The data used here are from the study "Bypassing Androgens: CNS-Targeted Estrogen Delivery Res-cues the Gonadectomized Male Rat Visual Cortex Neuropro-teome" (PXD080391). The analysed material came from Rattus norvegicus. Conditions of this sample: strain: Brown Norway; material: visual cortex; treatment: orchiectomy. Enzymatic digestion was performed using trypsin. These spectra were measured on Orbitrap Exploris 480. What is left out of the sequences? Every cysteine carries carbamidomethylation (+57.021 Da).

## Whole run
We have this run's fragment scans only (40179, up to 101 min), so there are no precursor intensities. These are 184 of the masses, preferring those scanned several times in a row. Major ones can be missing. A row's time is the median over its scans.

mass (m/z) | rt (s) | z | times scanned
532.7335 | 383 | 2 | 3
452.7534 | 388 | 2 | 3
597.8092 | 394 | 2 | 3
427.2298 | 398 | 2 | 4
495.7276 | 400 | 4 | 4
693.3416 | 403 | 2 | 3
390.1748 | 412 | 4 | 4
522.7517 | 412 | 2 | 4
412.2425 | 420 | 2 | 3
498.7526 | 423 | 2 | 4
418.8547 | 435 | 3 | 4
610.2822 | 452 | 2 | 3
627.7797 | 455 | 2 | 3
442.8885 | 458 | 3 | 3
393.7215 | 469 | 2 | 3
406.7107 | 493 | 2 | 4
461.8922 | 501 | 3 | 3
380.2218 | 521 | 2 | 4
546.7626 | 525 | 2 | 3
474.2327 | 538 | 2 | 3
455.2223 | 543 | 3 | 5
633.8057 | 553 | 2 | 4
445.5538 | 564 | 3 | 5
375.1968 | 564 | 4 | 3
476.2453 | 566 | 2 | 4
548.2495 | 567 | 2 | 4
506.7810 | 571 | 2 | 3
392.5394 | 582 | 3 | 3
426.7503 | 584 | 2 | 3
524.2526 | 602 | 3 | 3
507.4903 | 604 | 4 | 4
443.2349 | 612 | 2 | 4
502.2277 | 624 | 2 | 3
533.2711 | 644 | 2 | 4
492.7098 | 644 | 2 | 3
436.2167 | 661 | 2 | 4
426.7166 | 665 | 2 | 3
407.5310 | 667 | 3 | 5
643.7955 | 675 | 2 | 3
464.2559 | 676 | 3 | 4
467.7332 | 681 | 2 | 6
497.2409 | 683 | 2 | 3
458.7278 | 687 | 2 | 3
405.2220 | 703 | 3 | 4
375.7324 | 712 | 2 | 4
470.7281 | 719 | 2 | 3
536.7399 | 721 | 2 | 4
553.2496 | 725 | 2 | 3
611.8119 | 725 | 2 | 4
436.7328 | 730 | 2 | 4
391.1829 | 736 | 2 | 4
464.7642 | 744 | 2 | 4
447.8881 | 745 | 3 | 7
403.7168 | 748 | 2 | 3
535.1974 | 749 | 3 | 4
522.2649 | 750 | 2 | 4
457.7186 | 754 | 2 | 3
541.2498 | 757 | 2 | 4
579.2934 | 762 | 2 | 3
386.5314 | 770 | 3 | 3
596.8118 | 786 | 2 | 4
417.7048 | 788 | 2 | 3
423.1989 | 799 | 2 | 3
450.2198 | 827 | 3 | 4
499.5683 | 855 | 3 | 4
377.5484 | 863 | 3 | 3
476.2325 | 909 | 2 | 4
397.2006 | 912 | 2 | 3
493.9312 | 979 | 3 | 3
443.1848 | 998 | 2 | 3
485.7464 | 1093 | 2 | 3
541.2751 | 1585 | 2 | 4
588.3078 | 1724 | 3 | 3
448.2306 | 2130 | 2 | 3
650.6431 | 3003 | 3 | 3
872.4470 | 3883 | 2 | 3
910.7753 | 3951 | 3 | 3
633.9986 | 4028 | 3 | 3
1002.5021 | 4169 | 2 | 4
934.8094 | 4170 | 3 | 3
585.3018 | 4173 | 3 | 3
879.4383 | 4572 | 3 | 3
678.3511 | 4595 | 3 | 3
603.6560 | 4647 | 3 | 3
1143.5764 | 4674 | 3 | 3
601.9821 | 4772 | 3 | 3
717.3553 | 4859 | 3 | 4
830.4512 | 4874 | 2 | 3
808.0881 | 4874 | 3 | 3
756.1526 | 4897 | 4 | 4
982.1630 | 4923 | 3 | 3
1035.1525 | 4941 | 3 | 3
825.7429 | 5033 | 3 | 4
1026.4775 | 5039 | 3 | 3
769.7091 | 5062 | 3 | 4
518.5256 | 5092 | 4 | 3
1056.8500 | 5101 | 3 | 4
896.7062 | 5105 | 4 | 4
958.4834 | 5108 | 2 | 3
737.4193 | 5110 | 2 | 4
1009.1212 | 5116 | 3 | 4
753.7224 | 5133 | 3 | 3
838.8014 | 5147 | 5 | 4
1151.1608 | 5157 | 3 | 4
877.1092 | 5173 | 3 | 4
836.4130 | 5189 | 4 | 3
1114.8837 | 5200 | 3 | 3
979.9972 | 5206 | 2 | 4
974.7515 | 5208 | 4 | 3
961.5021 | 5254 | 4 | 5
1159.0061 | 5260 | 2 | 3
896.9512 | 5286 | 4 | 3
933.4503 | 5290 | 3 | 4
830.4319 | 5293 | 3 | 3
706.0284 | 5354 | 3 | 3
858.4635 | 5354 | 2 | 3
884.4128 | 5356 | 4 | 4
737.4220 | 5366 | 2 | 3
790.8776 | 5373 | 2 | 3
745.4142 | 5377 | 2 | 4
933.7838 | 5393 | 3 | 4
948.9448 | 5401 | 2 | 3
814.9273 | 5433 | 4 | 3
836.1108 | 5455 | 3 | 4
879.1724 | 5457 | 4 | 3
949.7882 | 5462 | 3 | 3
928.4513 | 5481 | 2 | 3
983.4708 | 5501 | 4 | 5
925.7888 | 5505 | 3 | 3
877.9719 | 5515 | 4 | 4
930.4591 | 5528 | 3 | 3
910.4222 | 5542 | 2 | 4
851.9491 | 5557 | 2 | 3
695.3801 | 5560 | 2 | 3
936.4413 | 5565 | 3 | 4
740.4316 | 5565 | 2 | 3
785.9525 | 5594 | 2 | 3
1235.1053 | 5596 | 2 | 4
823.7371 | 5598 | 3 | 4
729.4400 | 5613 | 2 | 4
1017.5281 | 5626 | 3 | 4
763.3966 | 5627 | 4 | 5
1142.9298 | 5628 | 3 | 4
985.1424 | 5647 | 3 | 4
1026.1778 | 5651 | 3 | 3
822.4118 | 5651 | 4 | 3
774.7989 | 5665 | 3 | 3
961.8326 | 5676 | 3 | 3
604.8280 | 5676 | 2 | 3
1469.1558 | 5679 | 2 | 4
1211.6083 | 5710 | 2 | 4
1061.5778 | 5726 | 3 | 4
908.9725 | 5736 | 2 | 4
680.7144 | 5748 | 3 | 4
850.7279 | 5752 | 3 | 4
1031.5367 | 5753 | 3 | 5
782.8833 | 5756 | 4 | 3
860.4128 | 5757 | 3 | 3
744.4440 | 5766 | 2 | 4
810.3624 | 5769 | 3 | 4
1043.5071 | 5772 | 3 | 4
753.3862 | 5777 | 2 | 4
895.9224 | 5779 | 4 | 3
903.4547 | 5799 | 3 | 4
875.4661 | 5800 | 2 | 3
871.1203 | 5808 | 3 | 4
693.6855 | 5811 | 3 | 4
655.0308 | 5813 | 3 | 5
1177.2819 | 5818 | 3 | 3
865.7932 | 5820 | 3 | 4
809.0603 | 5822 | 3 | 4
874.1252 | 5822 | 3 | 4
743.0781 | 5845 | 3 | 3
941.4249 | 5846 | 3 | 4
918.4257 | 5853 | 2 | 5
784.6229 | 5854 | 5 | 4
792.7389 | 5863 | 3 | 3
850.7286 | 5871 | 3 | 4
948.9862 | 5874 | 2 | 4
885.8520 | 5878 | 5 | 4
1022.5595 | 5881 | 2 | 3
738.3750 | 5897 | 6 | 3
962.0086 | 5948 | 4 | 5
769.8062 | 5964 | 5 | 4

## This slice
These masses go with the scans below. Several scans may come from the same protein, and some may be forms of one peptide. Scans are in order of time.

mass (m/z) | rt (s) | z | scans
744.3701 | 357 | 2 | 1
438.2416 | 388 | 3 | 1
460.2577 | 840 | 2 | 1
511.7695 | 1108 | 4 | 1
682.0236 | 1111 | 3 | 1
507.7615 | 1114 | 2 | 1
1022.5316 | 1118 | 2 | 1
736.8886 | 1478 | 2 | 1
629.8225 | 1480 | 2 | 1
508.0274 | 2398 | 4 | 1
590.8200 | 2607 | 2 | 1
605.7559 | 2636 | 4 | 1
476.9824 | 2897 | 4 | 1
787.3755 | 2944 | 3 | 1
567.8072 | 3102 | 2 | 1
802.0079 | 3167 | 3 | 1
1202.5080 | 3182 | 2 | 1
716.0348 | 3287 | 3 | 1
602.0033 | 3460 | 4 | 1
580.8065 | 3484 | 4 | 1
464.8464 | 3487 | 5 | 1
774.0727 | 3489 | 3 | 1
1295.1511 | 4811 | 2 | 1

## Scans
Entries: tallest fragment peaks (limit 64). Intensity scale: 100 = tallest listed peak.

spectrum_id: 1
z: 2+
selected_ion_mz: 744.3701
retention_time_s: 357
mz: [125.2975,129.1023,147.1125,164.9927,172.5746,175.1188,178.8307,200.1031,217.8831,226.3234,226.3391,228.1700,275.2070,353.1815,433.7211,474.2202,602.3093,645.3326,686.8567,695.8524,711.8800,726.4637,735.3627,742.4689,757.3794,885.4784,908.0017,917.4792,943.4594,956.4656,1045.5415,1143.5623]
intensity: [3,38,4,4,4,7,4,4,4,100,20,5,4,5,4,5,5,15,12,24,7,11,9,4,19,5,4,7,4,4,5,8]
Proposed peptide: DTKEEKPQQQEK
Conf.: firm, 99%
Other contenders: n/a
From: Neurofilament medium polypeptide (Nefm, P12839)
Explained peaks: {"y1+": 147.1125, "y6+": 757.3794, "y7+": 885.4784, "y9+": 1143.5623, "y11++": 686.8567, "b4+": 474.2202, "b8+": 956.4656, "y1-H2O+": 129.1023, "precursor-H2O++": 735.3627}

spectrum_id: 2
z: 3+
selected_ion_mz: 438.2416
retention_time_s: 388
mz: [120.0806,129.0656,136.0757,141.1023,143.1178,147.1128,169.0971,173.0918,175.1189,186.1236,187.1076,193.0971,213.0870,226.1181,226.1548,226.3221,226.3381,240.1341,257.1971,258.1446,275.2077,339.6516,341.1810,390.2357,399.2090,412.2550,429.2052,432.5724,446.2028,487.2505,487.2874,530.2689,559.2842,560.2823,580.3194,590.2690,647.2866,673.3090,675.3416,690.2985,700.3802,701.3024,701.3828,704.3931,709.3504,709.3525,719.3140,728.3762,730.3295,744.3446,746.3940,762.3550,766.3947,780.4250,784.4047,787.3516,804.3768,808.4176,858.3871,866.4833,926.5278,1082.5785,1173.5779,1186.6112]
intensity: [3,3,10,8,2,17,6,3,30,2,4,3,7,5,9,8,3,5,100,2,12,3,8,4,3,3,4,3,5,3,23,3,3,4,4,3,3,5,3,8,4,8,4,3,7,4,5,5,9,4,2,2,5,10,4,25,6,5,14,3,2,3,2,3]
Proposed peptide: EEKPKDVPDKK
Conf.: firm, 98%
Other contenders: n/a
From: Neurofilament medium polypeptide (Nefm, P12839)
Explained peaks: {"y1+": 147.1128, "y2+": 275.2077, "y3+": 390.2357, "y4+": 487.2874, "y6+": 701.3828, "y8+": 926.5278, "y2-H2O+": 257.1971, "y3-NH3++": 187.1076, "b6-H2O+": 709.3525, "b7-H2O+": 808.4176}

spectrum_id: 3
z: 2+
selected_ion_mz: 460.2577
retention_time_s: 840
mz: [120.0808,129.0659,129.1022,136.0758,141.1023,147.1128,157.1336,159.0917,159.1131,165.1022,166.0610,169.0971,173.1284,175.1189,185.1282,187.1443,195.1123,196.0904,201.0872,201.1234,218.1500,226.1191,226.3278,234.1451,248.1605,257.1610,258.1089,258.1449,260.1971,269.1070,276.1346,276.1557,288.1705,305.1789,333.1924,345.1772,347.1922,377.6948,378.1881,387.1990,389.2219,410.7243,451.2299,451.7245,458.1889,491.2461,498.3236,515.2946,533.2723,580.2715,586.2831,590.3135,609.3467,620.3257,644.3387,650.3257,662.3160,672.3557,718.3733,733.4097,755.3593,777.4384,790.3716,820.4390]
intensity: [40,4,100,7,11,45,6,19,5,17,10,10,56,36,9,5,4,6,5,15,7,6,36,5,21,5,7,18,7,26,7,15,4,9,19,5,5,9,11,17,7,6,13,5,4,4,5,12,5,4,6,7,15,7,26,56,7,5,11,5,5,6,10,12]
Proposed peptide: VSLEKDTK
Conf.: good, 85%
Other contenders: n/a
From: Neurofilament medium polypeptide (Nefm, P12839)
Explained peaks: {"y1+": 147.1128, "y2+": 248.1605, "y5+": 620.3257, "y6+": 733.4097, "y7+": 820.4390, "y7++": 410.7243, "b6+": 672.3557, "y1-H2O+": 129.1022, "y3-H2O+": 345.1772, "b2-H2O+": 169.0971, "a2+": 159.1131}
Likely interfering peptide: KQEAEWK/2 at m/z 459.74, with b2+ 257.1610, y2+ 333.1924, y4+ 533.2723, b5+ 586.2831, y5+ 662.3160, y6+ 790.3716

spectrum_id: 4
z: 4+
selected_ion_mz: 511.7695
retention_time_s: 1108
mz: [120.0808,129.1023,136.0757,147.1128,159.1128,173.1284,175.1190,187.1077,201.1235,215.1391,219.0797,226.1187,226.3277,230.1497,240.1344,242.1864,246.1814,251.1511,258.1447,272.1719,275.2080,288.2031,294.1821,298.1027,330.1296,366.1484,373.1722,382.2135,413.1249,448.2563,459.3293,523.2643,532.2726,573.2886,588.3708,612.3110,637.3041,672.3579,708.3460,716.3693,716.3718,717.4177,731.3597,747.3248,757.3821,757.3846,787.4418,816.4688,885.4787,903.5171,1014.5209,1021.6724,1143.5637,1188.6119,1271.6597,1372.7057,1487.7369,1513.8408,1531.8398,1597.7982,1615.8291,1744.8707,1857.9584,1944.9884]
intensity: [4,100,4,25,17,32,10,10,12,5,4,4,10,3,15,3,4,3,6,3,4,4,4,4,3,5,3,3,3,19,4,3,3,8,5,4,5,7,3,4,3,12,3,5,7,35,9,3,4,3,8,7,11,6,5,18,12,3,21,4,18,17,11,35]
Relative to scan 1, the neutral mass is about 556.32 Da heavier. The peaks in common include that scan's y1+, y6+, y7+ and y9+.
Proposed peptide: VSLEKDTKEEKPQQQEK
Conf.: firm, 99%
Other contenders: n/a
From: Neurofilament medium polypeptide (Nefm, P12839)
Explained peaks: {"y1+": 147.1128, "y4+": 532.2726, "y6+": 757.3846, "y7+": 885.4787, "y8+": 1014.5209, "y9+": 1143.5637, "y10+": 1271.6597, "y11+": 1372.7057, "y12+": 1487.7369, "y13+": 1615.8291, "y14+": 1744.8707, "y15+": 1857.9584, "y16+": 1944.9884, "b2+": 187.1077, "b6+": 672.3579, "y1-H2O+": 129.1023, "y2-H2O+": 258.1447, "a2+": 159.1128, "internal EKD": 373.1722}

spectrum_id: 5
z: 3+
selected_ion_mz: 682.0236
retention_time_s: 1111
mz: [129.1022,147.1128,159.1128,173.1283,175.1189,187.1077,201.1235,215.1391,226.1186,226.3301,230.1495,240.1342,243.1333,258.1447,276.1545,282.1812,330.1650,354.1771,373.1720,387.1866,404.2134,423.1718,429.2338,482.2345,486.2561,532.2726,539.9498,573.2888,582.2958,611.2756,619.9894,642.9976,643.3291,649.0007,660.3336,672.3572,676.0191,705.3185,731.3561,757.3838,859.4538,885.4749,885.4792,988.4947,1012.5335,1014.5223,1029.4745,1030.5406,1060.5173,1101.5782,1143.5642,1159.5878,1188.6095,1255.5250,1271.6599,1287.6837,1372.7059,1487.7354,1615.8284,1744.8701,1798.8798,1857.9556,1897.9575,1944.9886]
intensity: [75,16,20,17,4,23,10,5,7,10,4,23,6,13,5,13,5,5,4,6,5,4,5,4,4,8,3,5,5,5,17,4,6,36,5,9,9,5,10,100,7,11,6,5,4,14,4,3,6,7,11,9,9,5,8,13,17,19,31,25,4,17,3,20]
Same neutral mass as scan 4, in a different charge state and at about the same time. The peaks in common include that scan's y9+, y10+, y11+, y12+, y13+, y14+, y15+ and y16+.
Proposed peptide: VSLEKDTKEEKPQQQEK
Conf.: firm, 99%
Other contenders: n/a
From: Neurofilament medium polypeptide (Nefm, P12839)
Explained peaks: {"y1+": 147.1128, "y2+": 276.1545, "y3+": 404.2134, "y4+": 532.2726, "y5+": 660.3336, "y6+": 757.3838, "y7+": 885.4792, "y8+": 1014.5223, "y9+": 1143.5642, "y10+": 1271.6599, "y11+": 1372.7059, "y12+": 1487.7354, "y13+": 1615.8284, "y14+": 1744.8701, "y14+++": 582.2958, "y15+": 1857.9556, "y15+++": 619.9894, "y16+": 1944.9886, "y16+++": 649.0007, "b2+": 187.1077, "b4+": 429.2338, "b6+": 672.3572, "b9+": 1030.5406, "b10+": 1159.5878, "b11+": 1287.6837, "b16+": 1897.9575, "y1-H2O+": 129.1022, "y2-H2O+": 258.1447, "y3-NH3+": 387.1866, "b3-H2O+": 282.1812, "b9-H2O+": 1012.5335, "a2+": 159.1128, "precursor-H2O+++": 676.0191, "internal SL-CO": 173.1283, "internal SL": 201.1235, "internal LE-CO": 215.1391, "internal PQ": 226.1186, "internal TK": 230.1495, "internal LE": 243.1333, "internal SLE": 330.1650, "internal PQQ": 354.1771, "internal EKD": 373.1720, "internal PQQQ": 482.2345, "internal LEKD": 486.2561, "internal PQQQE": 611.2756}

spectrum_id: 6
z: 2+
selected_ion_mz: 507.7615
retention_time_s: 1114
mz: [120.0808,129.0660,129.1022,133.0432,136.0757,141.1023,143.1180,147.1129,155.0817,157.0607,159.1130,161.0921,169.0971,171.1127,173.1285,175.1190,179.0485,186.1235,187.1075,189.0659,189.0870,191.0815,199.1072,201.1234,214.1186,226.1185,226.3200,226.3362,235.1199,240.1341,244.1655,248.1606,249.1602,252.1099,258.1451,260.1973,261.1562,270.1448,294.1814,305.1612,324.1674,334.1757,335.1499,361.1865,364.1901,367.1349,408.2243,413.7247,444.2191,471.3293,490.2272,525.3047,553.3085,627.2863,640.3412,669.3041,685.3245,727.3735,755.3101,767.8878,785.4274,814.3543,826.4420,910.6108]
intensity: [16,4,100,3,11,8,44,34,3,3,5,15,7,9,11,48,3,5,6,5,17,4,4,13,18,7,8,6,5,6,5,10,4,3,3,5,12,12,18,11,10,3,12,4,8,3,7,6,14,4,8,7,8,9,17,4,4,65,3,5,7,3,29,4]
Proposed peptide: STVSSSYKR
Conf.: firm, 99%
Other contenders: n/a
From: Neurofilament medium polypeptide (Nefm, P12839)
Explained peaks: {"y1+": 175.1190, "y4+": 553.3085, "y5+": 640.3412, "y6+": 727.3735, "y6++": 364.1901, "y7+": 826.4420, "y7++": 413.7247, "b2+": 189.0870, "b3-H2O+": 270.1448, "a2+": 161.0921, "Imm-Y": 136.0757}

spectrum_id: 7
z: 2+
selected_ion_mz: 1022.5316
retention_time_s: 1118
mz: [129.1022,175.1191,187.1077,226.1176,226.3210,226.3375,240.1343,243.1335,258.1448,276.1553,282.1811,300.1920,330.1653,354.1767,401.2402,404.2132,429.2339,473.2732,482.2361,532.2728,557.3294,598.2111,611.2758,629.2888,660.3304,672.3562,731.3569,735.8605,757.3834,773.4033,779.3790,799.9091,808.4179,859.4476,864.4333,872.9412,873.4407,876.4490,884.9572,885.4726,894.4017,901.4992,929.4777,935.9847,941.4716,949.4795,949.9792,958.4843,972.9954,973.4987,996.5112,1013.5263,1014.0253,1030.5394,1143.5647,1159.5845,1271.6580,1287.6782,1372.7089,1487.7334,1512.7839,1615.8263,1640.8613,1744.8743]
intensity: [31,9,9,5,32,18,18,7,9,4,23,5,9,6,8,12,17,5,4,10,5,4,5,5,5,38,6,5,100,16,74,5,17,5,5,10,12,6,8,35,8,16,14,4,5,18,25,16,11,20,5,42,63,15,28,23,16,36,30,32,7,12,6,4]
Same neutral mass as scan 4, in a different charge state and at about the same time. Shared peaks include that scan's y6+, y7+, y9+, y10+, y11+, y12+, y13+ and y14+.
Proposed peptide: VSLEKDTKEEKPQQQEK
Conf.: firm, 99%
Other contenders: n/a
From: Neurofilament medium polypeptide (Nefm, P12839)
Explained peaks: {"y2+": 276.1553, "y3+": 404.2132, "y4+": 532.2728, "y5+": 660.3304, "y6+": 757.3834, "y7+": 885.4726, "y9+": 1143.5647, "y10+": 1271.6580, "y11+": 1372.7089, "y12+": 1487.7334, "y13+": 1615.8263, "y13++": 808.4179, "y14+": 1744.8743, "y14++": 872.9412, "y15++": 929.4777, "y16++": 972.9954, "b2+": 187.1077, "b3+": 300.1920, "b4+": 429.2339, "b5+": 557.3294, "b6+": 672.3562, "b7+": 773.4033, "b8+": 901.4992, "b9+": 1030.5394, "b10+": 1159.5845, "b11+": 1287.6782, "b13+": 1512.7839, "b14+": 1640.8613, "b15++": 884.9572, "b16++": 949.4795, "y1-H2O+": 129.1022, "y2-H2O+": 258.1448, "y8-H2O+": 996.5112, "y12-NH3++": 735.8605, "y13-NH3++": 799.9091, "y14-NH3++": 864.4333, "b3-H2O+": 282.1811, "b15-NH3++": 876.4490, "a4+": 401.2402, "precursor-H2O++": 1013.5263, "precursor-NH3++": 1014.0253, "internal PQ": 226.1176, "internal LE": 243.1335, "internal SLE": 330.1653, "internal PQQ": 354.1767, "internal KDTK": 473.2732, "internal PQQQ": 482.2361, "internal PQQQE": 611.2758, "y14++ iso1": 873.4407, "b16++ iso1": 949.9792, "y16++ iso1": 973.4987}

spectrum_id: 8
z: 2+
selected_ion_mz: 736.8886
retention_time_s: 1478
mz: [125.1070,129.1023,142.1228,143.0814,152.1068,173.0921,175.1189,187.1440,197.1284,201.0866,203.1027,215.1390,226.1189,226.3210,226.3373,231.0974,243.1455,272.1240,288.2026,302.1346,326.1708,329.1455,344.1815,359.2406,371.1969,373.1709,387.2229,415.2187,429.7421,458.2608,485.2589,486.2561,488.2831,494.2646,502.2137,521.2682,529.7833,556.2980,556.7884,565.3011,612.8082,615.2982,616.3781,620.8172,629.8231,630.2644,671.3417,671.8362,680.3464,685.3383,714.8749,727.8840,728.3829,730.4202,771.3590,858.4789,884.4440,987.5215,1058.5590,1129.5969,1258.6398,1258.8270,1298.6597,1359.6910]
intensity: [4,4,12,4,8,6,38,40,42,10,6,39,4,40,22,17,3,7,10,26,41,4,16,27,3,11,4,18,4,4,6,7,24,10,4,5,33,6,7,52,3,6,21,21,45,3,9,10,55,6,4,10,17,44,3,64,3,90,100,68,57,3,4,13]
Proposed peptide: LTEAAEQNKEAIR
Conf.: firm, 99%
Other contenders: n/a
From: Neurofilament medium polypeptide (Nefm, P12839)
Explained peaks: {"y1+": 175.1189, "y2+": 288.2026, "y3+": 359.2406, "y4+": 488.2831, "y5+": 616.3781, "y6+": 730.4202, "y7+": 858.4789, "y7++": 429.7421, "y8+": 987.5215, "y8++": 494.2646, "y9+": 1058.5590, "y9++": 529.7833, "y10+": 1129.5969, "y10++": 565.3011, "y11+": 1258.6398, "y11++": 629.8231, "y12+": 1359.6910, "y12++": 680.3464, "b2+": 215.1390, "b3+": 344.1815, "b4+": 415.2187, "b5+": 486.2561, "b6+": 615.2982, "b12+": 1298.6597, "y8-H2O++": 485.2589, "y9-NH3++": 521.2682, "y10-H2O++": 556.2980, "y10-NH3++": 556.7884, "y11-H2O++": 620.8172, "y12-H2O++": 671.3417, "y12-NH3++": 671.8362, "b2-H2O+": 197.1284, "b3-H2O+": 326.1708, "a2+": 187.1440, "a4+": 387.2229, "a5+": 458.2608, "precursor-H2O++": 727.8840, "internal AA": 143.0814, "internal EA-CO": 173.0921, "internal EA": 201.0866, "internal TE-CO": 203.1027, "internal TE": 231.0974, "internal NK": 243.1455, "internal EAA": 272.1240, "internal TEA": 302.1346, "internal AEQ": 329.1455, "internal TEAA": 373.1709, "precursor-H2O++ iso1": 728.3829}

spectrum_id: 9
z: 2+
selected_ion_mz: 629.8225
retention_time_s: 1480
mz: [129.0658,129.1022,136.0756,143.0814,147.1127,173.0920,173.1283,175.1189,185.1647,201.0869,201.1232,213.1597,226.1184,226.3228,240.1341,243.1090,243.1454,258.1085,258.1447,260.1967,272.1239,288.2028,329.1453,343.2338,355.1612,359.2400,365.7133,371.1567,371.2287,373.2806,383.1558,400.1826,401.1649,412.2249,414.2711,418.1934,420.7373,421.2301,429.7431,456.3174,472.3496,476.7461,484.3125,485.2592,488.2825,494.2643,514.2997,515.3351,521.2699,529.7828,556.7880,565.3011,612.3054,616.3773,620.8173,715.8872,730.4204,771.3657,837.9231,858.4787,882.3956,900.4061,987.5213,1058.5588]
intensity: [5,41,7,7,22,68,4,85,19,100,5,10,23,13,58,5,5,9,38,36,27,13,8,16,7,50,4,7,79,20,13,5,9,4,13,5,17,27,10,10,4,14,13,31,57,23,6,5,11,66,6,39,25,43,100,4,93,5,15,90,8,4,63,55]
Relative to scan 8, this peptide measures about 214.13 Da lighter. Recurring here: scan 8's y6+, y7+, y7++, y8+, y8++, y9+, y9++ and y10++. Shifted by that mass: scan 8's b4+ to 201.0869 (b2+ here), b5+ to 272.1239 (b3+ here), b6+ to 401.1649 (b4+ here).
Proposed peptide: EAAEQNKEAIR
Conf.: firm, 99%
Other contenders: n/a
From: Neurofilament medium polypeptide (Nefm, P12839)
Explained peaks: {"y1+": 175.1189, "y2+": 288.2028, "y3+": 359.2400, "y4+": 488.2825, "y5+": 616.3773, "y6+": 730.4204, "y6++": 365.7133, "y7+": 858.4787, "y7++": 429.7431, "y8+": 987.5213, "y8++": 494.2643, "y9+": 1058.5588, "y9++": 529.7828, "y10++": 565.3011, "b2+": 201.0869, "b3+": 272.1239, "b4+": 401.1649, "b7+": 771.3657, "b8+": 900.4061, "y7-H2O++": 420.7373, "y7-NH3++": 421.2301, "y8-H2O++": 485.2592, "y9-NH3++": 521.2699, "y10-NH3++": 556.7880, "b4-H2O+": 383.1558, "b8-H2O+": 882.3956, "a2+": 173.0920, "precursor-H2O++": 620.8173, "internal AA": 143.0814, "internal KE-H2O": 240.1341, "internal QN": 243.1090, "internal NK": 243.1454, "internal EQ": 258.1085, "internal KE": 258.1447, "internal AEQ": 329.1453, "internal AAEQ": 400.1826}

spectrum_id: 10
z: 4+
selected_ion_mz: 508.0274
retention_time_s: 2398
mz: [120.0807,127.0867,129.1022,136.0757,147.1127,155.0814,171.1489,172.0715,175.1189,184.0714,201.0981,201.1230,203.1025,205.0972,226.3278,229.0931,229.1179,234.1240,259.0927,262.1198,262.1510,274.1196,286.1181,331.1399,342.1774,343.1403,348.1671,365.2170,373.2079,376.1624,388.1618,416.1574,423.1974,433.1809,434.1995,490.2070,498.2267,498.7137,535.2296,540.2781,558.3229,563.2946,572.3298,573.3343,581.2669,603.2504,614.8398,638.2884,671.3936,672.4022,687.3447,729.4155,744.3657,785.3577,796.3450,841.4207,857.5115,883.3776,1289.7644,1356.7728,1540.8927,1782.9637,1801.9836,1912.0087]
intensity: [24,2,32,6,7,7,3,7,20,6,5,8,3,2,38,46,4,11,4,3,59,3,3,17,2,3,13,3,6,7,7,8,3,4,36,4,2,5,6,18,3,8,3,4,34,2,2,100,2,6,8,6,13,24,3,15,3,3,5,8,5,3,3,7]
Proposed peptide: VEEMAIKEEIKVEKPEK
Conf.: good, 90%
Other contenders: n/a
From: Neurofilament medium polypeptide (Nefm, P12839)
Explained peaks: {"y1+": 147.1127, "y3+": 373.2079, "y6+": 729.4155, "y7+": 857.5115, "y10++": 614.8398, "y11+": 1356.7728, "y13+": 1540.8927, "b2+": 229.1179, "y1-H2O+": 129.1022, "y15-H2O+": 1782.9637, "y16-H2O+": 1912.0087, "a2+": 201.1230}
Likely interfering peptide: GGNFGFGDSR/2 at m/z 507.23, with y1+ 175.1189, b3+ 229.0931, y2+ 262.1510, b4+ 376.1624, b5+ 433.1809, y4+ 434.1995, y5+ 581.2669, y6+ 638.2884, y7+ 785.3577

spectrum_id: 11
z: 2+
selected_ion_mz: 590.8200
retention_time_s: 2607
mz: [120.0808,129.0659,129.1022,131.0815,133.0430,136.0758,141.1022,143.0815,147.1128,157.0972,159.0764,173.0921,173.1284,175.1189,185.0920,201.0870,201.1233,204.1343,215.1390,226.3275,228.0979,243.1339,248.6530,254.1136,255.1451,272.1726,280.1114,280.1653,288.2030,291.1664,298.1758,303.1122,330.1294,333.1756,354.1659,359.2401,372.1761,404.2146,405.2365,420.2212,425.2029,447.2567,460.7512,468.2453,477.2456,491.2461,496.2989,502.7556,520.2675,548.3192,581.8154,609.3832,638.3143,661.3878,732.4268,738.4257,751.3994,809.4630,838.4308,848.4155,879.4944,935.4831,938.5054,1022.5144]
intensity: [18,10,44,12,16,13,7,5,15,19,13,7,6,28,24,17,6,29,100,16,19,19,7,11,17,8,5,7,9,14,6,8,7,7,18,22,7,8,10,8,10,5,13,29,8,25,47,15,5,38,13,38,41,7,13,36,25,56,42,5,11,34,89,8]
Proposed peptide: EIEAEIHALR
Conf.: firm, 99%
Other contenders: n/a
From: Neurofilament medium polypeptide (Nefm, P12839)
Explained peaks: {"y1+": 175.1189, "y2+": 288.2030, "y3+": 359.2401, "y4+": 496.2989, "y5+": 609.3832, "y6+": 738.4257, "y7+": 809.4630, "y7++": 405.2365, "y8+": 938.5054, "b2+": 243.1339, "b3+": 372.1761, "y8-H2O++": 460.7512, "b3-H2O+": 354.1659, "b4-H2O+": 425.2029, "a2+": 215.1390, "precursor-H2O++": 581.8154, "internal EA-CO": 173.0921, "internal EA": 201.0870, "internal EAE": 330.1294}
Likely interfering peptide: ASSPSLFSAEGK/2 at m/z 590.80, with y1+ 147.1128, b2+ 159.0764, y2+ 204.1343, y3+ 333.1756, y4+ 404.2146, y5+ 491.2461, y6+ 638.3143, y7+ 751.3994, y8+ 838.4308, b9+ 848.4155, y9+ 935.4831, y10+ 1022.5144

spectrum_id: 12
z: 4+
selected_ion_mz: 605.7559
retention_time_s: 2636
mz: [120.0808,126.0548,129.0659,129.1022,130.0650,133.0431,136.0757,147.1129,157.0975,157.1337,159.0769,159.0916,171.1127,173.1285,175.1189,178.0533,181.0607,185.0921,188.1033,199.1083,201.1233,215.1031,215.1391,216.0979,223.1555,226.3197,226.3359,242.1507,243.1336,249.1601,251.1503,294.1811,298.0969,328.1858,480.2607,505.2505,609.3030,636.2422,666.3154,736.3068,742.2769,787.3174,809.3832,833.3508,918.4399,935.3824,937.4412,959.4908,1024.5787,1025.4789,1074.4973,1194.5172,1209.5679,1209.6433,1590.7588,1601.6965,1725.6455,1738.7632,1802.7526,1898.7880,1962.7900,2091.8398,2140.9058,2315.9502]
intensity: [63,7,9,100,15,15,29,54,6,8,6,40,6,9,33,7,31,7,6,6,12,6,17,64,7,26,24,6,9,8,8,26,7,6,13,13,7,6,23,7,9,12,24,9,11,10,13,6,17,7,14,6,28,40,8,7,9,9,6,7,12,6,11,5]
Proposed peptide: SQLECHSDQNM(ox)HQAEEWFK
Conf.: firm, 99%
Other contenders: n/a
From: Neurofilament medium polypeptide (Nefm, P12839)
Explained peaks: {"y1+": 147.1129, "y2+": 294.1811, "y3+": 480.2607, "y4+": 609.3030, "y6+": 809.3832, "y7+": 937.4412, "y8+": 1074.4973, "y13++": 833.3508, "y14+": 1802.7526, "y15+": 1962.7900, "y16+": 2091.8398, "b2+": 216.0979, "y1-H2O+": 129.1022, "y13-CH4SO+": 1601.6965, "y14-CH4SO+": 1738.7632, "y15-CH4SO+": 1898.7880, "y17-CH4SO+": 2140.9058, "y18-NH3+": 2315.9502, "a2+": 188.1033, "Imm-F": 120.0808, "Imm-C(cam)": 133.0431, "Imm-W": 159.0916}

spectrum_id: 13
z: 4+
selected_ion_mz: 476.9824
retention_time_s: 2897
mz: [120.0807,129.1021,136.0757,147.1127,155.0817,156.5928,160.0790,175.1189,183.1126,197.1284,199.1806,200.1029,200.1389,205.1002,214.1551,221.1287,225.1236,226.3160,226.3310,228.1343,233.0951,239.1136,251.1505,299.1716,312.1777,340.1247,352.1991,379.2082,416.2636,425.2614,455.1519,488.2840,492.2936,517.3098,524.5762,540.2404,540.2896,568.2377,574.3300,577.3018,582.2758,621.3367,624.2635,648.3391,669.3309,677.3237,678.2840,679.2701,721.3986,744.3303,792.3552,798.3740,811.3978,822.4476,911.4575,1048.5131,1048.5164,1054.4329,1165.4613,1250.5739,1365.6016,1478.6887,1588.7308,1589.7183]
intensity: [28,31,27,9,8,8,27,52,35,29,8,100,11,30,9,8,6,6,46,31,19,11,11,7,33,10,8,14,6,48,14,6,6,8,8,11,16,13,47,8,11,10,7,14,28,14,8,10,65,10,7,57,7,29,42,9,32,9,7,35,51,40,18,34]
Proposed peptide: AQVQLDSDHLEEDIHR
Conf.: firm, 99%
Other contenders: n/a
From: Neurofilament medium polypeptide (Nefm, P12839)
Explained peaks: {"y1+": 175.1189, "y2+": 312.1777, "y2++": 156.5928, "y3+": 425.2614, "y4+": 540.2896, "y5+": 669.3309, "y6+": 798.3740, "y7+": 911.4575, "y8+": 1048.5164, "y9++": 582.2758, "y10+": 1250.5739, "y12+": 1478.6887, "b2+": 200.1029, "b3+": 299.1716, "y13-H2O+": 1588.7308, "y13-NH3+": 1589.7183, "internal QV-CO": 200.1389, "internal QV": 228.1343, "internal SDH": 340.1247, "internal DSDH": 455.1519}
Likely interfering peptide: IHQIEYAMEAVK/3 at m/z 477.91, with y1+ 147.1127, b2+ 251.1505, b3+ 379.2082, b4+ 492.2936, y5+ 577.3018, b5+ 621.3367, y6+ 648.3391, y7+ 811.3978

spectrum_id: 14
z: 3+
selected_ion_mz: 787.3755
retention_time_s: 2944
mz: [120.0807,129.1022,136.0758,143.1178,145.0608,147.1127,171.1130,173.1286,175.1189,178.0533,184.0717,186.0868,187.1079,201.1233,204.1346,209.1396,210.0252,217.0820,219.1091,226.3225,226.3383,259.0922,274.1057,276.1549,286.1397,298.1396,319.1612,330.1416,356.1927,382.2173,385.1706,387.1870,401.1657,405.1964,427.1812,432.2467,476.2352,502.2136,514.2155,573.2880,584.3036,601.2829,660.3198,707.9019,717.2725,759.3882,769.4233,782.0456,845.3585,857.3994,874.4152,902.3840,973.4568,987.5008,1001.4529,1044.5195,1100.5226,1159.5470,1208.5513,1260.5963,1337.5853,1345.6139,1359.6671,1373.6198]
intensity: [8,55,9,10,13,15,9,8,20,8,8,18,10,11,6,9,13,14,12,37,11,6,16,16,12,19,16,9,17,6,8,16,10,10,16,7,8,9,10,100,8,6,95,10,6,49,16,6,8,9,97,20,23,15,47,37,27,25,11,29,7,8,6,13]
Proposed peptide: GSGQEEEKGVVTN(deam)GLDVSPAEEK
Conf.: firm, 99%
Other contenders: n/a
From: Neurofilament medium polypeptide (Nefm, P12839)
Explained peaks: {"y1+": 147.1127, "y2+": 276.1549, "y3+": 405.1964, "y4+": 476.2352, "y5+": 573.2880, "y6+": 660.3198, "y7+": 759.3882, "y8+": 874.4152, "y9+": 987.5008, "y10+": 1044.5195, "y11+": 1159.5470, "y12+": 1260.5963, "y13+": 1359.6671, "b2+": 145.0608, "b4+": 330.1416, "b7+": 717.2725, "b8+": 845.3585, "b9+": 902.3840, "b10+": 1001.4529, "b11+": 1100.5226, "b12++": 601.2829, "b14+": 1373.6198, "y1-H2O+": 129.1022, "y3-H2O+": 387.1870, "b3-H2O+": 184.0717, "a10+": 973.4568, "a14+": 1345.6139, "internal GL-CO": 143.1178, "internal GL": 171.1130, "internal VT-CO": 173.1286, "internal GQ": 186.0868, "internal VS": 187.1079, "internal VT": 201.1233, "internal TN(deam)": 217.0820, "internal EE": 259.0922, "internal TN(deam)G": 274.1057, "internal N(deam)GL": 286.1397, "internal PAE": 298.1396, "internal SPAE": 385.1706, "internal N(deam)GLD": 401.1657, "internal PAEE": 427.1812}

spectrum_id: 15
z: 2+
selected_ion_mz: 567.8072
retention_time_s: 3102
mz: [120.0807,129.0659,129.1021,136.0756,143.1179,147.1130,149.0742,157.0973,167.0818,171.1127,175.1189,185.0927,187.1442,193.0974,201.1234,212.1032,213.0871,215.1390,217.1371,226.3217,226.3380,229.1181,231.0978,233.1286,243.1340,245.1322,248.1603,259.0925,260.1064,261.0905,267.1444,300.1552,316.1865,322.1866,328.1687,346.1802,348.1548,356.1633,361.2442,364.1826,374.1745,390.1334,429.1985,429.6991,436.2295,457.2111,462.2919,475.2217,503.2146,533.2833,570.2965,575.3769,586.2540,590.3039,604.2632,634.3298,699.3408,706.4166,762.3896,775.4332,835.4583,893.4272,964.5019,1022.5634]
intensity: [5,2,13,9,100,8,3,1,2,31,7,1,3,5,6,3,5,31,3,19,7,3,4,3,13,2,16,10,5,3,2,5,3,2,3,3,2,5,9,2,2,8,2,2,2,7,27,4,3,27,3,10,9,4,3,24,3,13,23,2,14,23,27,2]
Proposed peptide: AVEEMITITK
Conf.: firm, 99%
Other contenders: n/a
From: Neurofilament medium polypeptide (Nefm, P12839)
Explained peaks: {"y1+": 147.1130, "y2+": 248.1603, "y3+": 361.2442, "y4+": 462.2919, "y5+": 575.3769, "y6+": 706.4166, "y7+": 835.4583, "y8+": 964.5019, "b2+": 171.1127, "b3+": 300.1552, "b4+": 429.1985, "y1-H2O+": 129.1021, "a2+": 143.1179, "internal IT-CO": 187.1442, "internal VE-CO": 201.1234, "internal IT": 215.1390, "internal MI-CO": 217.1371, "internal VE": 229.1181, "internal EE-CO": 231.0978, "internal MI": 245.1322, "internal EE": 259.0925, "internal EM": 261.0905, "internal TIT": 316.1865, "internal MIT-H2O": 328.1687, "internal MIT": 346.1802, "internal EEM": 390.1334, "internal EMIT": 475.2217, "internal EEMI": 503.2146}
Likely interfering peptide: ELMQTPNFR/2 at m/z 568.28, with y1+ 175.1189, b2+ 243.1340, y2+ 322.1866, b3+ 374.1745, y3+ 436.2295, y4+ 533.2833, y5+ 634.3298, y6+ 762.3896, y7+ 893.4272

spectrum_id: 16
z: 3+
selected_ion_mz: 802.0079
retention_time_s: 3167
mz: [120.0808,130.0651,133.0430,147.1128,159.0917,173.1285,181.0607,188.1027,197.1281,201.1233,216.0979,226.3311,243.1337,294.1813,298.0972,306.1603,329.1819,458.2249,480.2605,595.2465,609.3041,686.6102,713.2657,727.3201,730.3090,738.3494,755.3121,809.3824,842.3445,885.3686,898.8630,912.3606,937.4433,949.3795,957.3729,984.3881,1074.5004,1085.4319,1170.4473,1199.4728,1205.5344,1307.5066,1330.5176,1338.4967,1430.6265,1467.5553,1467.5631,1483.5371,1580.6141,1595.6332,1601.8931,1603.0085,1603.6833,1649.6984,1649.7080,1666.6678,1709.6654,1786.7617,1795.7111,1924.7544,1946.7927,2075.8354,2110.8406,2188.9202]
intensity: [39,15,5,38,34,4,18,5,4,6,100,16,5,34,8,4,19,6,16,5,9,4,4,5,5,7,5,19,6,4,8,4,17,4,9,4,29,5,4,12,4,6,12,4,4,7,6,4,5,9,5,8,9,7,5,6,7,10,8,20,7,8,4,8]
Compared with scan 12, the neutral mass is about 15.99 Da lighter. The peaks in common include scan 12's b2+, y1+, y2+, y3+, y4+, y6+, y7+ and y8+. Shifted by that mass: that scan's y14+ to 1786.7617, y15+ to 1946.7927, y16+ to 2075.8354.
Proposed peptide: SQLECHSDQNMHQAEEWFK
Conf.: firm, 99%
Other contenders: n/a
From: Neurofilament medium polypeptide (Nefm, P12839)
Explained peaks: {"y1+": 147.1128, "y2+": 294.1813, "y3+": 480.2605, "y4+": 609.3041, "y5+": 738.3494, "y6+": 809.3824, "y7+": 937.4433, "y8+": 1074.5004, "y9+": 1205.5344, "y13+": 1649.6984, "y14+": 1786.7617, "y15+": 1946.7927, "y16+": 2075.8354, "y17+": 2188.9202, "y17+++": 730.3090, "b2+": 216.0979, "b3+": 329.1819, "b4+": 458.2249, "b6+": 755.3121, "b7+": 842.3445, "b8+": 957.3729, "b9+": 1085.4319, "b10+": 1199.4728, "b11+": 1330.5176, "b12+": 1467.5631, "b13+": 1595.6332, "b14+": 1666.6678, "b15+": 1795.7111, "b16+": 1924.7544, "b17+": 2110.8406, "y11-NH3+": 1430.6265, "y14-NH3++": 885.3686, "a2+": 188.1027, "a6+": 727.3201, "internal LE": 243.1337, "internal CH": 298.0972, "Imm-F": 120.0808, "Imm-C(cam)": 133.0430, "Imm-W": 159.0917}

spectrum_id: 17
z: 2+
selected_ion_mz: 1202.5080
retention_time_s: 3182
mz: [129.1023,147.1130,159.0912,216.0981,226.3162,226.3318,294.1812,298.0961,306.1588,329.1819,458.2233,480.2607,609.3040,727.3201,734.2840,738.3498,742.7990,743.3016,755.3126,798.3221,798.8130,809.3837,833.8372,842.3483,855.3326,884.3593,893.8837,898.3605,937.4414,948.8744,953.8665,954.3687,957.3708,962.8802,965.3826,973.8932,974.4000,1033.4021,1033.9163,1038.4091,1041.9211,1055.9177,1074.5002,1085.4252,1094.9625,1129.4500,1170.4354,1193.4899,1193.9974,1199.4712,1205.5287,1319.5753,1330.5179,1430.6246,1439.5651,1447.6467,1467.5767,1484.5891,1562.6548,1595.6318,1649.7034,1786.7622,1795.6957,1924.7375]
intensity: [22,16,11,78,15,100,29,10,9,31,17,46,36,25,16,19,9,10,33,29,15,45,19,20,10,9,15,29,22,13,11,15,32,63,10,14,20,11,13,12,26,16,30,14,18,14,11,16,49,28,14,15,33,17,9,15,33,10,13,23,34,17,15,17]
Same neutral mass as scan 16, at another charge and at about the same time. Shared peaks include that scan's y4+, y5+, y6+, y7+, y8+, y9+, y13+ and y14+.
Proposed peptide: SQLECHSDQNMHQAEEWFK
Conf.: firm, 99%
Other contenders: n/a
From: Neurofilament medium polypeptide (Nefm, P12839)
Explained peaks: {"y1+": 147.1130, "y2+": 294.1812, "y3+": 480.2607, "y4+": 609.3040, "y5+": 738.3498, "y6+": 809.3837, "y7+": 937.4414, "y8+": 1074.5002, "y9+": 1205.5287, "y10+": 1319.5753, "y11+": 1447.6467, "y12+": 1562.6548, "y13+": 1649.7034, "y14+": 1786.7622, "y14++": 893.8837, "y15++": 973.8932, "y16++": 1038.4091, "y17++": 1094.9625, "b2+": 216.0981, "b3+": 329.1819, "b4+": 458.2233, "b6+": 755.3126, "b7+": 842.3483, "b8+": 957.3708, "b9+": 1085.4252, "b10+": 1199.4712, "b11+": 1330.5179, "b12+": 1467.5767, "b12++": 734.2840, "b13+": 1595.6318, "b13++": 798.3221, "b14++": 833.8372, "b15+": 1795.6957, "b15++": 898.3605, "b16+": 1924.7375, "b16++": 962.8802, "b17++": 1055.9177, "b18++": 1129.4500, "y1-H2O+": 129.1023, "y11-NH3+": 1430.6246, "y15-NH3++": 965.3826, "b16-H2O++": 953.8665, "b16-NH3++": 954.3687, "a6+": 727.3201, "precursor-H2O++": 1193.4899, "precursor-NH3++": 1193.9974, "internal CH": 298.0961, "Imm-W": 159.0912, "y15++ iso1": 974.4000}

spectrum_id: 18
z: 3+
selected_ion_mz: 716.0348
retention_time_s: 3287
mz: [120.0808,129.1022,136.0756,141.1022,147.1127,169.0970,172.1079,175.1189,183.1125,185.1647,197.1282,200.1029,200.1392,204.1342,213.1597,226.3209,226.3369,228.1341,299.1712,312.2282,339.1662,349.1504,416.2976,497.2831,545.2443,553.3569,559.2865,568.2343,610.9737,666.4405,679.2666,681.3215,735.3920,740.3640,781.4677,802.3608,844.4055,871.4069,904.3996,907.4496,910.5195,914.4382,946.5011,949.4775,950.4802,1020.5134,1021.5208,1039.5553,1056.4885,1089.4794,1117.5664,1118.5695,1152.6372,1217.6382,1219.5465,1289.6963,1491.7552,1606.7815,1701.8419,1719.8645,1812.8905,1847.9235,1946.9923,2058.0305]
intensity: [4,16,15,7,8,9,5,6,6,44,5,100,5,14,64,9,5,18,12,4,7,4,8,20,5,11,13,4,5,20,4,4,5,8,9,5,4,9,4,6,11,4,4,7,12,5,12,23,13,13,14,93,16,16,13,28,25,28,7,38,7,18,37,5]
Against scan 13, this peptide measures about 241.18 Da heavier. Recurring here: scan 13's b2+ and b3+. Moved by the same mass: scan 13's y1+ to 416.2976 (y3+ here), y2+ to 553.3569 (y4+ here), y3+ to 666.4405 (y5+ here), y4+ to 781.4677 (y6+ here), y6+ to 1039.5553 (y8+ here).
Proposed peptide: AQVQLDSDHLEEDIHRLK
Conf.: firm, 99%
Other contenders: n/a
From: Neurofilament medium polypeptide (Nefm, P12839)
Explained peaks: {"y1+": 147.1127, "y3+": 416.2976, "y4+": 553.3569, "y5+": 666.4405, "y6+": 781.4677, "y8+": 1039.5553, "y9+": 1152.6372, "y10+": 1289.6963, "y12+": 1491.7552, "y13+": 1606.7815, "y14+": 1719.8645, "y15+": 1847.9235, "y16+": 1946.9923, "b2+": 200.1029, "b3+": 299.1712, "y1-H2O+": 129.1022, "y3-NH3++": 200.1392, "y14-H2O+": 1701.8419, "y17-NH3+": 2058.0305, "a2+": 172.1079, "internal QV": 228.1341}
Likely interfering peptide: LVVPASQCGSLIGK/2 at m/z 714.90, with y2+ 204.1342, b2+ 213.1597, b3+ 312.2282, y9+ 949.4775, y10+ 1020.5134, y11+ 1117.5664

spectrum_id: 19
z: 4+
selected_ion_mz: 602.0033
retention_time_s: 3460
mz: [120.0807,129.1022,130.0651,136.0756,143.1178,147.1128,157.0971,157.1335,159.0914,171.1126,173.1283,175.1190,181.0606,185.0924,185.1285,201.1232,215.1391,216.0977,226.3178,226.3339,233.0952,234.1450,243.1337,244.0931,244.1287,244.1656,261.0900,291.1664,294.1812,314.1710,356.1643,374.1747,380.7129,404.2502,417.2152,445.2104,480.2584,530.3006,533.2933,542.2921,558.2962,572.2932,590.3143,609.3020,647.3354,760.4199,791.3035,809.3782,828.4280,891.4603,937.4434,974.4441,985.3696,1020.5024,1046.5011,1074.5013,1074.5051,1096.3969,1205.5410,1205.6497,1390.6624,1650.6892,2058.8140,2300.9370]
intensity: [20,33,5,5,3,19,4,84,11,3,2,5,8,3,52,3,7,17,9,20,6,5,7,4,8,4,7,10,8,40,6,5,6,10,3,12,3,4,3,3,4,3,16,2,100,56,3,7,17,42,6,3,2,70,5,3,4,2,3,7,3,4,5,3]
Against scan 16, this peptide measures about 0.98 Da heavier. Recurring here: that scan's y1+, y2+, y3+, y4+, y6+, y7+, y8+ and y9+. Moved by the same mass: scan 16's y13+ to 1650.6892.
Proposed peptide: SQLECHSDQN(deam)MHQAEEWFK
Conf.: fair, 70%
Other contenders: SQLECHSDQ(deam)NMHQAEEWFK - speculative, 20%
From: Neurofilament medium polypeptide (Nefm, P12839)
Explained peaks (best match): {"y1+": 147.1128, "y2+": 294.1812, "y3+": 480.2584, "y4+": 609.3020, "y6+": 809.3782, "y7+": 937.4434, "y8+": 1074.5013, "y9+": 1205.5410, "y13+": 1650.6892, "b2+": 216.0977, "y1-H2O+": 129.1022, "y16-H2O+": 2058.8140, "y18-NH3+": 2300.9370, "Imm-F": 120.0807, "Imm-W": 159.0914}

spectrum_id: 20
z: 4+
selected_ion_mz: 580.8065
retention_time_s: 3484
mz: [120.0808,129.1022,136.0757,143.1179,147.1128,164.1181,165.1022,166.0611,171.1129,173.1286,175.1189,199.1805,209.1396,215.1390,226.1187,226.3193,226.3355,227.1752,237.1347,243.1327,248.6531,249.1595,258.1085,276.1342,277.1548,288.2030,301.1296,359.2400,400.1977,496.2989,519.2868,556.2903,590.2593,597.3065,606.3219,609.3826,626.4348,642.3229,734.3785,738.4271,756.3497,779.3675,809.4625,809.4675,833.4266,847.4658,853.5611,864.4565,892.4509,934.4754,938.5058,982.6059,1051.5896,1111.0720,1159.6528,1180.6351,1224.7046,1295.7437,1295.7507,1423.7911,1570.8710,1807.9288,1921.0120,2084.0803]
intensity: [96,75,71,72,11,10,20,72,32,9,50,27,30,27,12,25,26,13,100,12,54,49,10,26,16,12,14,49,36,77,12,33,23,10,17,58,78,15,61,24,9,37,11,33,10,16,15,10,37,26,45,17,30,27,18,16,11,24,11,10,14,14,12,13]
Against scan 11, this peptide measures about 1139.57 Da heavier. The peaks in common include that scan's y1+, y2+, y3+, y4+, y5+, y6+, y7+ and y8+.
Proposed peptide: VHYLEQQNKEIEAEIHALR
Conf.: firm, 99%
Other contenders: n/a
From: Neurofilament medium polypeptide (Nefm, P12839)
Explained peaks: {"y1+": 175.1189, "y2+": 288.2030, "y3+": 359.2400, "y4+": 496.2989, "y4++": 248.6531, "y5+": 609.3826, "y6+": 738.4271, "y7+": 809.4625, "y8+": 938.5058, "y9+": 1051.5896, "y10+": 1180.6351, "y15+": 1807.9288, "y16+": 1921.0120, "y17+": 2084.0803, "y18++": 1111.0720, "b2+": 237.1347, "b3+": 400.1977, "b5+": 642.3229, "a2+": 209.1396, "Imm-Y": 136.0757}
Likely interfering peptide: AVFQANQENLPILKR/3 at m/z 581.00, with b2+ 171.1129, y5+ 626.4348, y7+ 853.5611, y8+ 982.6059, y10+ 1224.7046, y11+ 1295.7437, y13+ 1570.8710

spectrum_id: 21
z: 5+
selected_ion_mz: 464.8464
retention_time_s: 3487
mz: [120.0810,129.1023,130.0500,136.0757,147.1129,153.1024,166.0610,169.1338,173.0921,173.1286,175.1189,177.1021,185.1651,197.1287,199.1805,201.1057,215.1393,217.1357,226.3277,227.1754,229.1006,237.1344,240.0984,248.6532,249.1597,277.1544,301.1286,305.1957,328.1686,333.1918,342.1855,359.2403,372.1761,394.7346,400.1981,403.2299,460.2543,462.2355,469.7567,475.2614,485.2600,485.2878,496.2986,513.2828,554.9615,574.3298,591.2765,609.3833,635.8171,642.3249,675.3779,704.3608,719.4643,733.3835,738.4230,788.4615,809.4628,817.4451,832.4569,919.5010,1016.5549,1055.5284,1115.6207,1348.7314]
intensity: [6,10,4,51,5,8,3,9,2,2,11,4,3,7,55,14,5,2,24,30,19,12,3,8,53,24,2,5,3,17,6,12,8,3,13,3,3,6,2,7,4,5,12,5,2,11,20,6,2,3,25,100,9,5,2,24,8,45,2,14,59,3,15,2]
Same neutral mass as scan 20, in a different charge state and at about the same time. Recurring here: scan 20's b5+, y1+, y3+, y4+, y4++, y5+, y6+ and y7+.
Proposed peptide: VHYLEQQNKEIEAEIHALR
Conf.: firm, 99%
Other contenders: n/a
From: Neurofilament medium polypeptide (Nefm, P12839)
Explained peaks: {"y1+": 175.1189, "y3+": 359.2403, "y4+": 496.2986, "y4++": 248.6532, "y5+": 609.3833, "y5++": 305.1957, "y6+": 738.4230, "y7+": 809.4628, "y8++": 469.7567, "b2+": 237.1344, "b3+": 400.1981, "b4+": 513.2828, "b5+": 642.3249, "a4+": 485.2878, "Imm-Y": 136.0757}
Likely interfering peptide: YIVPMITVDGKR/3 at m/z 464.60, with b2+ 277.1544, y4+ 475.2614, y5+ 574.3298, y6+ 675.3779, y7+ 788.4615, y8+ 919.5010, y9+ 1016.5549, y10+ 1115.6207

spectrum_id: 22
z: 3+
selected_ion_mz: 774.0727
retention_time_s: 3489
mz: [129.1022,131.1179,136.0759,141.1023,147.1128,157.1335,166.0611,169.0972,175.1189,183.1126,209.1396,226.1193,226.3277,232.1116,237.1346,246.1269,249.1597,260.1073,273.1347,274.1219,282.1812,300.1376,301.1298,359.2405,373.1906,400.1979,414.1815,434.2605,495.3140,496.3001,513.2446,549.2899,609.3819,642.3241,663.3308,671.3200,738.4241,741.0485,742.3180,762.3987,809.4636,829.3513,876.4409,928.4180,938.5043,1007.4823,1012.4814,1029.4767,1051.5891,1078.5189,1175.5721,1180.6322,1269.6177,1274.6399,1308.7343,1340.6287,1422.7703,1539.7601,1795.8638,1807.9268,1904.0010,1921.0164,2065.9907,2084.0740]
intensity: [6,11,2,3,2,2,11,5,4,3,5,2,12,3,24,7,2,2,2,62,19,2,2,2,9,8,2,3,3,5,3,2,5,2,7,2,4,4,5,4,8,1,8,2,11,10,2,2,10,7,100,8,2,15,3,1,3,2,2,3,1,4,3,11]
Same neutral mass as scan 20, in a different charge state and at about the same time. Shared peaks include scan 20's y6+, y7+, y8+, y9+, y10+, y15+, y16+ and y17+.
Proposed peptide: VHYLEQQNKEIEAEIHALR
Conf.: firm, 99%
Other contenders: n/a
From: Neurofilament medium polypeptide (Nefm, P12839)
Explained peaks: {"y1+": 175.1189, "y3+": 359.2405, "y4+": 496.3001, "y5+": 609.3819, "y6+": 738.4241, "y7+": 809.4636, "y8+": 938.5043, "y9+": 1051.5891, "y10+": 1180.6322, "y11+": 1308.7343, "y12+": 1422.7703, "y15+": 1807.9268, "y16+": 1921.0164, "y17+": 2084.0740, "y18+++": 741.0485, "b2+": 237.1346, "b3+": 400.1979, "b5+": 642.3241, "b8+": 1012.4814, "b10+": 1269.6177, "y16-NH3+": 1904.0010, "a2+": 209.1396, "Imm-Y": 136.0759}
Likely interfering peptide: LCVPAMNVNDSVTK/2 at m/z 774.38, with y1+ 147.1128, b2+ 274.1219, b3+ 373.1906, y4+ 434.2605, y5+ 549.2899, y6+ 663.3308, y7+ 762.3987, y8+ 876.4409, y9+ 1007.4823, y10+ 1078.5189, y11+ 1175.5721, y12+ 1274.6399

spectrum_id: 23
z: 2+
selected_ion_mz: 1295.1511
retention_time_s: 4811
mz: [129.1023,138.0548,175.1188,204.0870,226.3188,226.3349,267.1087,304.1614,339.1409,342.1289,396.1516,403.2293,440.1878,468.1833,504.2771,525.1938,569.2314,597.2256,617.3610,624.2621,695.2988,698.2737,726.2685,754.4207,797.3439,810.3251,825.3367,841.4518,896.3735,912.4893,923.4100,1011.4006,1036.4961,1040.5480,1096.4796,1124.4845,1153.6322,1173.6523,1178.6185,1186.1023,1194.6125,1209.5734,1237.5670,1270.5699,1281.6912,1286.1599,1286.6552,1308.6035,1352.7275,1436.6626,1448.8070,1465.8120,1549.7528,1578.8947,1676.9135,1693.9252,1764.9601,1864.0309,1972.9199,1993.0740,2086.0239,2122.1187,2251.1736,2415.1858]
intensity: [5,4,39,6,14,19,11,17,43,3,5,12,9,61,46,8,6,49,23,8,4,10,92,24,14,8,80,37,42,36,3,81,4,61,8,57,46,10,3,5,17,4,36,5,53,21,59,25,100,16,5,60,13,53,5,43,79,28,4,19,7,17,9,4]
Proposed peptide: SNHEEEVADLLAQIQASHITVER
Conf.: firm, 99%
Other contenders: n/a
From: Neurofilament medium polypeptide (Nefm, P12839)
Explained peaks: {"y1+": 175.1188, "y2+": 304.1614, "y3+": 403.2293, "y4+": 504.2771, "y5+": 617.3610, "y6+": 754.4207, "y7+": 841.4518, "y8+": 912.4893, "y9+": 1040.5480, "y10+": 1153.6322, "y11+": 1281.6912, "y12+": 1352.7275, "y13+": 1465.8120, "y14+": 1578.8947, "y15+": 1693.9252, "y16+": 1764.9601, "y17+": 1864.0309, "y18+": 1993.0740, "y19+": 2122.1187, "y20+": 2251.1736, "y21++": 1194.6125, "b3+": 339.1409, "b4+": 468.1833, "b5+": 597.2256, "b6+": 726.2685, "b7+": 825.3367, "b8+": 896.3735, "b9+": 1011.4006, "b10+": 1124.4845, "b11+": 1237.5670, "b12+": 1308.6035, "b13+": 1436.6626, "b14+": 1549.7528, "b18+": 1972.9199, "b19+": 2086.0239, "b22+": 2415.1858, "y21-NH3++": 1186.1023, "a4+": 440.1878, "a5+": 569.2314, "a6+": 698.2737, "a7+": 797.3439, "a11+": 1209.5734, "internal HE": 267.1087, "internal HEE": 396.1516, "internal HEEE": 525.1938}

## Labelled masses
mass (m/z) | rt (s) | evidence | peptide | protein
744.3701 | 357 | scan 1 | DTKEEKPQQQEK | Nefm
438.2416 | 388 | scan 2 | EEKPKDVPDKK | Nefm
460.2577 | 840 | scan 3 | VSLEKDTK | Nefm
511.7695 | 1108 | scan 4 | VSLEKDTKEEKPQQQEK | Nefm
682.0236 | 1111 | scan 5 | VSLEKDTKEEKPQQQEK | Nefm
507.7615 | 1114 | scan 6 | STVSSSYKR | Nefm
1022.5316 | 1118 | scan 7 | VSLEKDTKEEKPQQQEK | Nefm
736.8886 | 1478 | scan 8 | LTEAAEQNKEAIR | Nefm
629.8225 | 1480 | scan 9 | EAAEQNKEAIR | Nefm
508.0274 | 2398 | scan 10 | VEEMAIKEEIKVEKPEK | Nefm
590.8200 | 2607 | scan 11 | EIEAEIHALR | Nefm
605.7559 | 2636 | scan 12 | SQLECHSDQNM(ox)HQAEEWFK | Nefm
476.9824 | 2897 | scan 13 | AQVQLDSDHLEEDIHR | Nefm
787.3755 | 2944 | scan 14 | GSGQEEEKGVVTN(deam)GLDVSPAEEK | Nefm
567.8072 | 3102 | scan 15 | AVEEMITITK | Nefm
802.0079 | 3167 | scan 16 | SQLECHSDQNMHQAEEWFK | Nefm
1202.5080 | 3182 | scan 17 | SQLECHSDQNMHQAEEWFK | Nefm
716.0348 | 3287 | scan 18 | AQVQLDSDHLEEDIHRLK | Nefm
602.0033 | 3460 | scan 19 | SQLECHSDQN(deam)MHQAEEWFK (site uncertain) | Nefm
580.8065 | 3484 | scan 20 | VHYLEQQNKEIEAEIHALR | Nefm
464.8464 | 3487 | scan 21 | VHYLEQQNKEIEAEIHALR | Nefm
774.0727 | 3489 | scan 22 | VHYLEQQNKEIEAEIHALR | Nefm
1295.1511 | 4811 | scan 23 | SNHEEEVADLLAQIQASHITVER | Nefm

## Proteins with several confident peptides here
- Scans 1, 2, 3, 4, 5, 6, 7, 8, 9, 10, 11, 12, 13, 14, 15, 16, 17, 18, 19, 20, 21, 22 and 23: 16 peptides of Neurofilament medium polypeptide (Nefm, P12839). These scans cover residues 47-55, 118-136, 168-185, 235-257, 274-292, 298-310, 585-601, 653-663, 673-682, 686-702 and 750-772 of its 846 residues.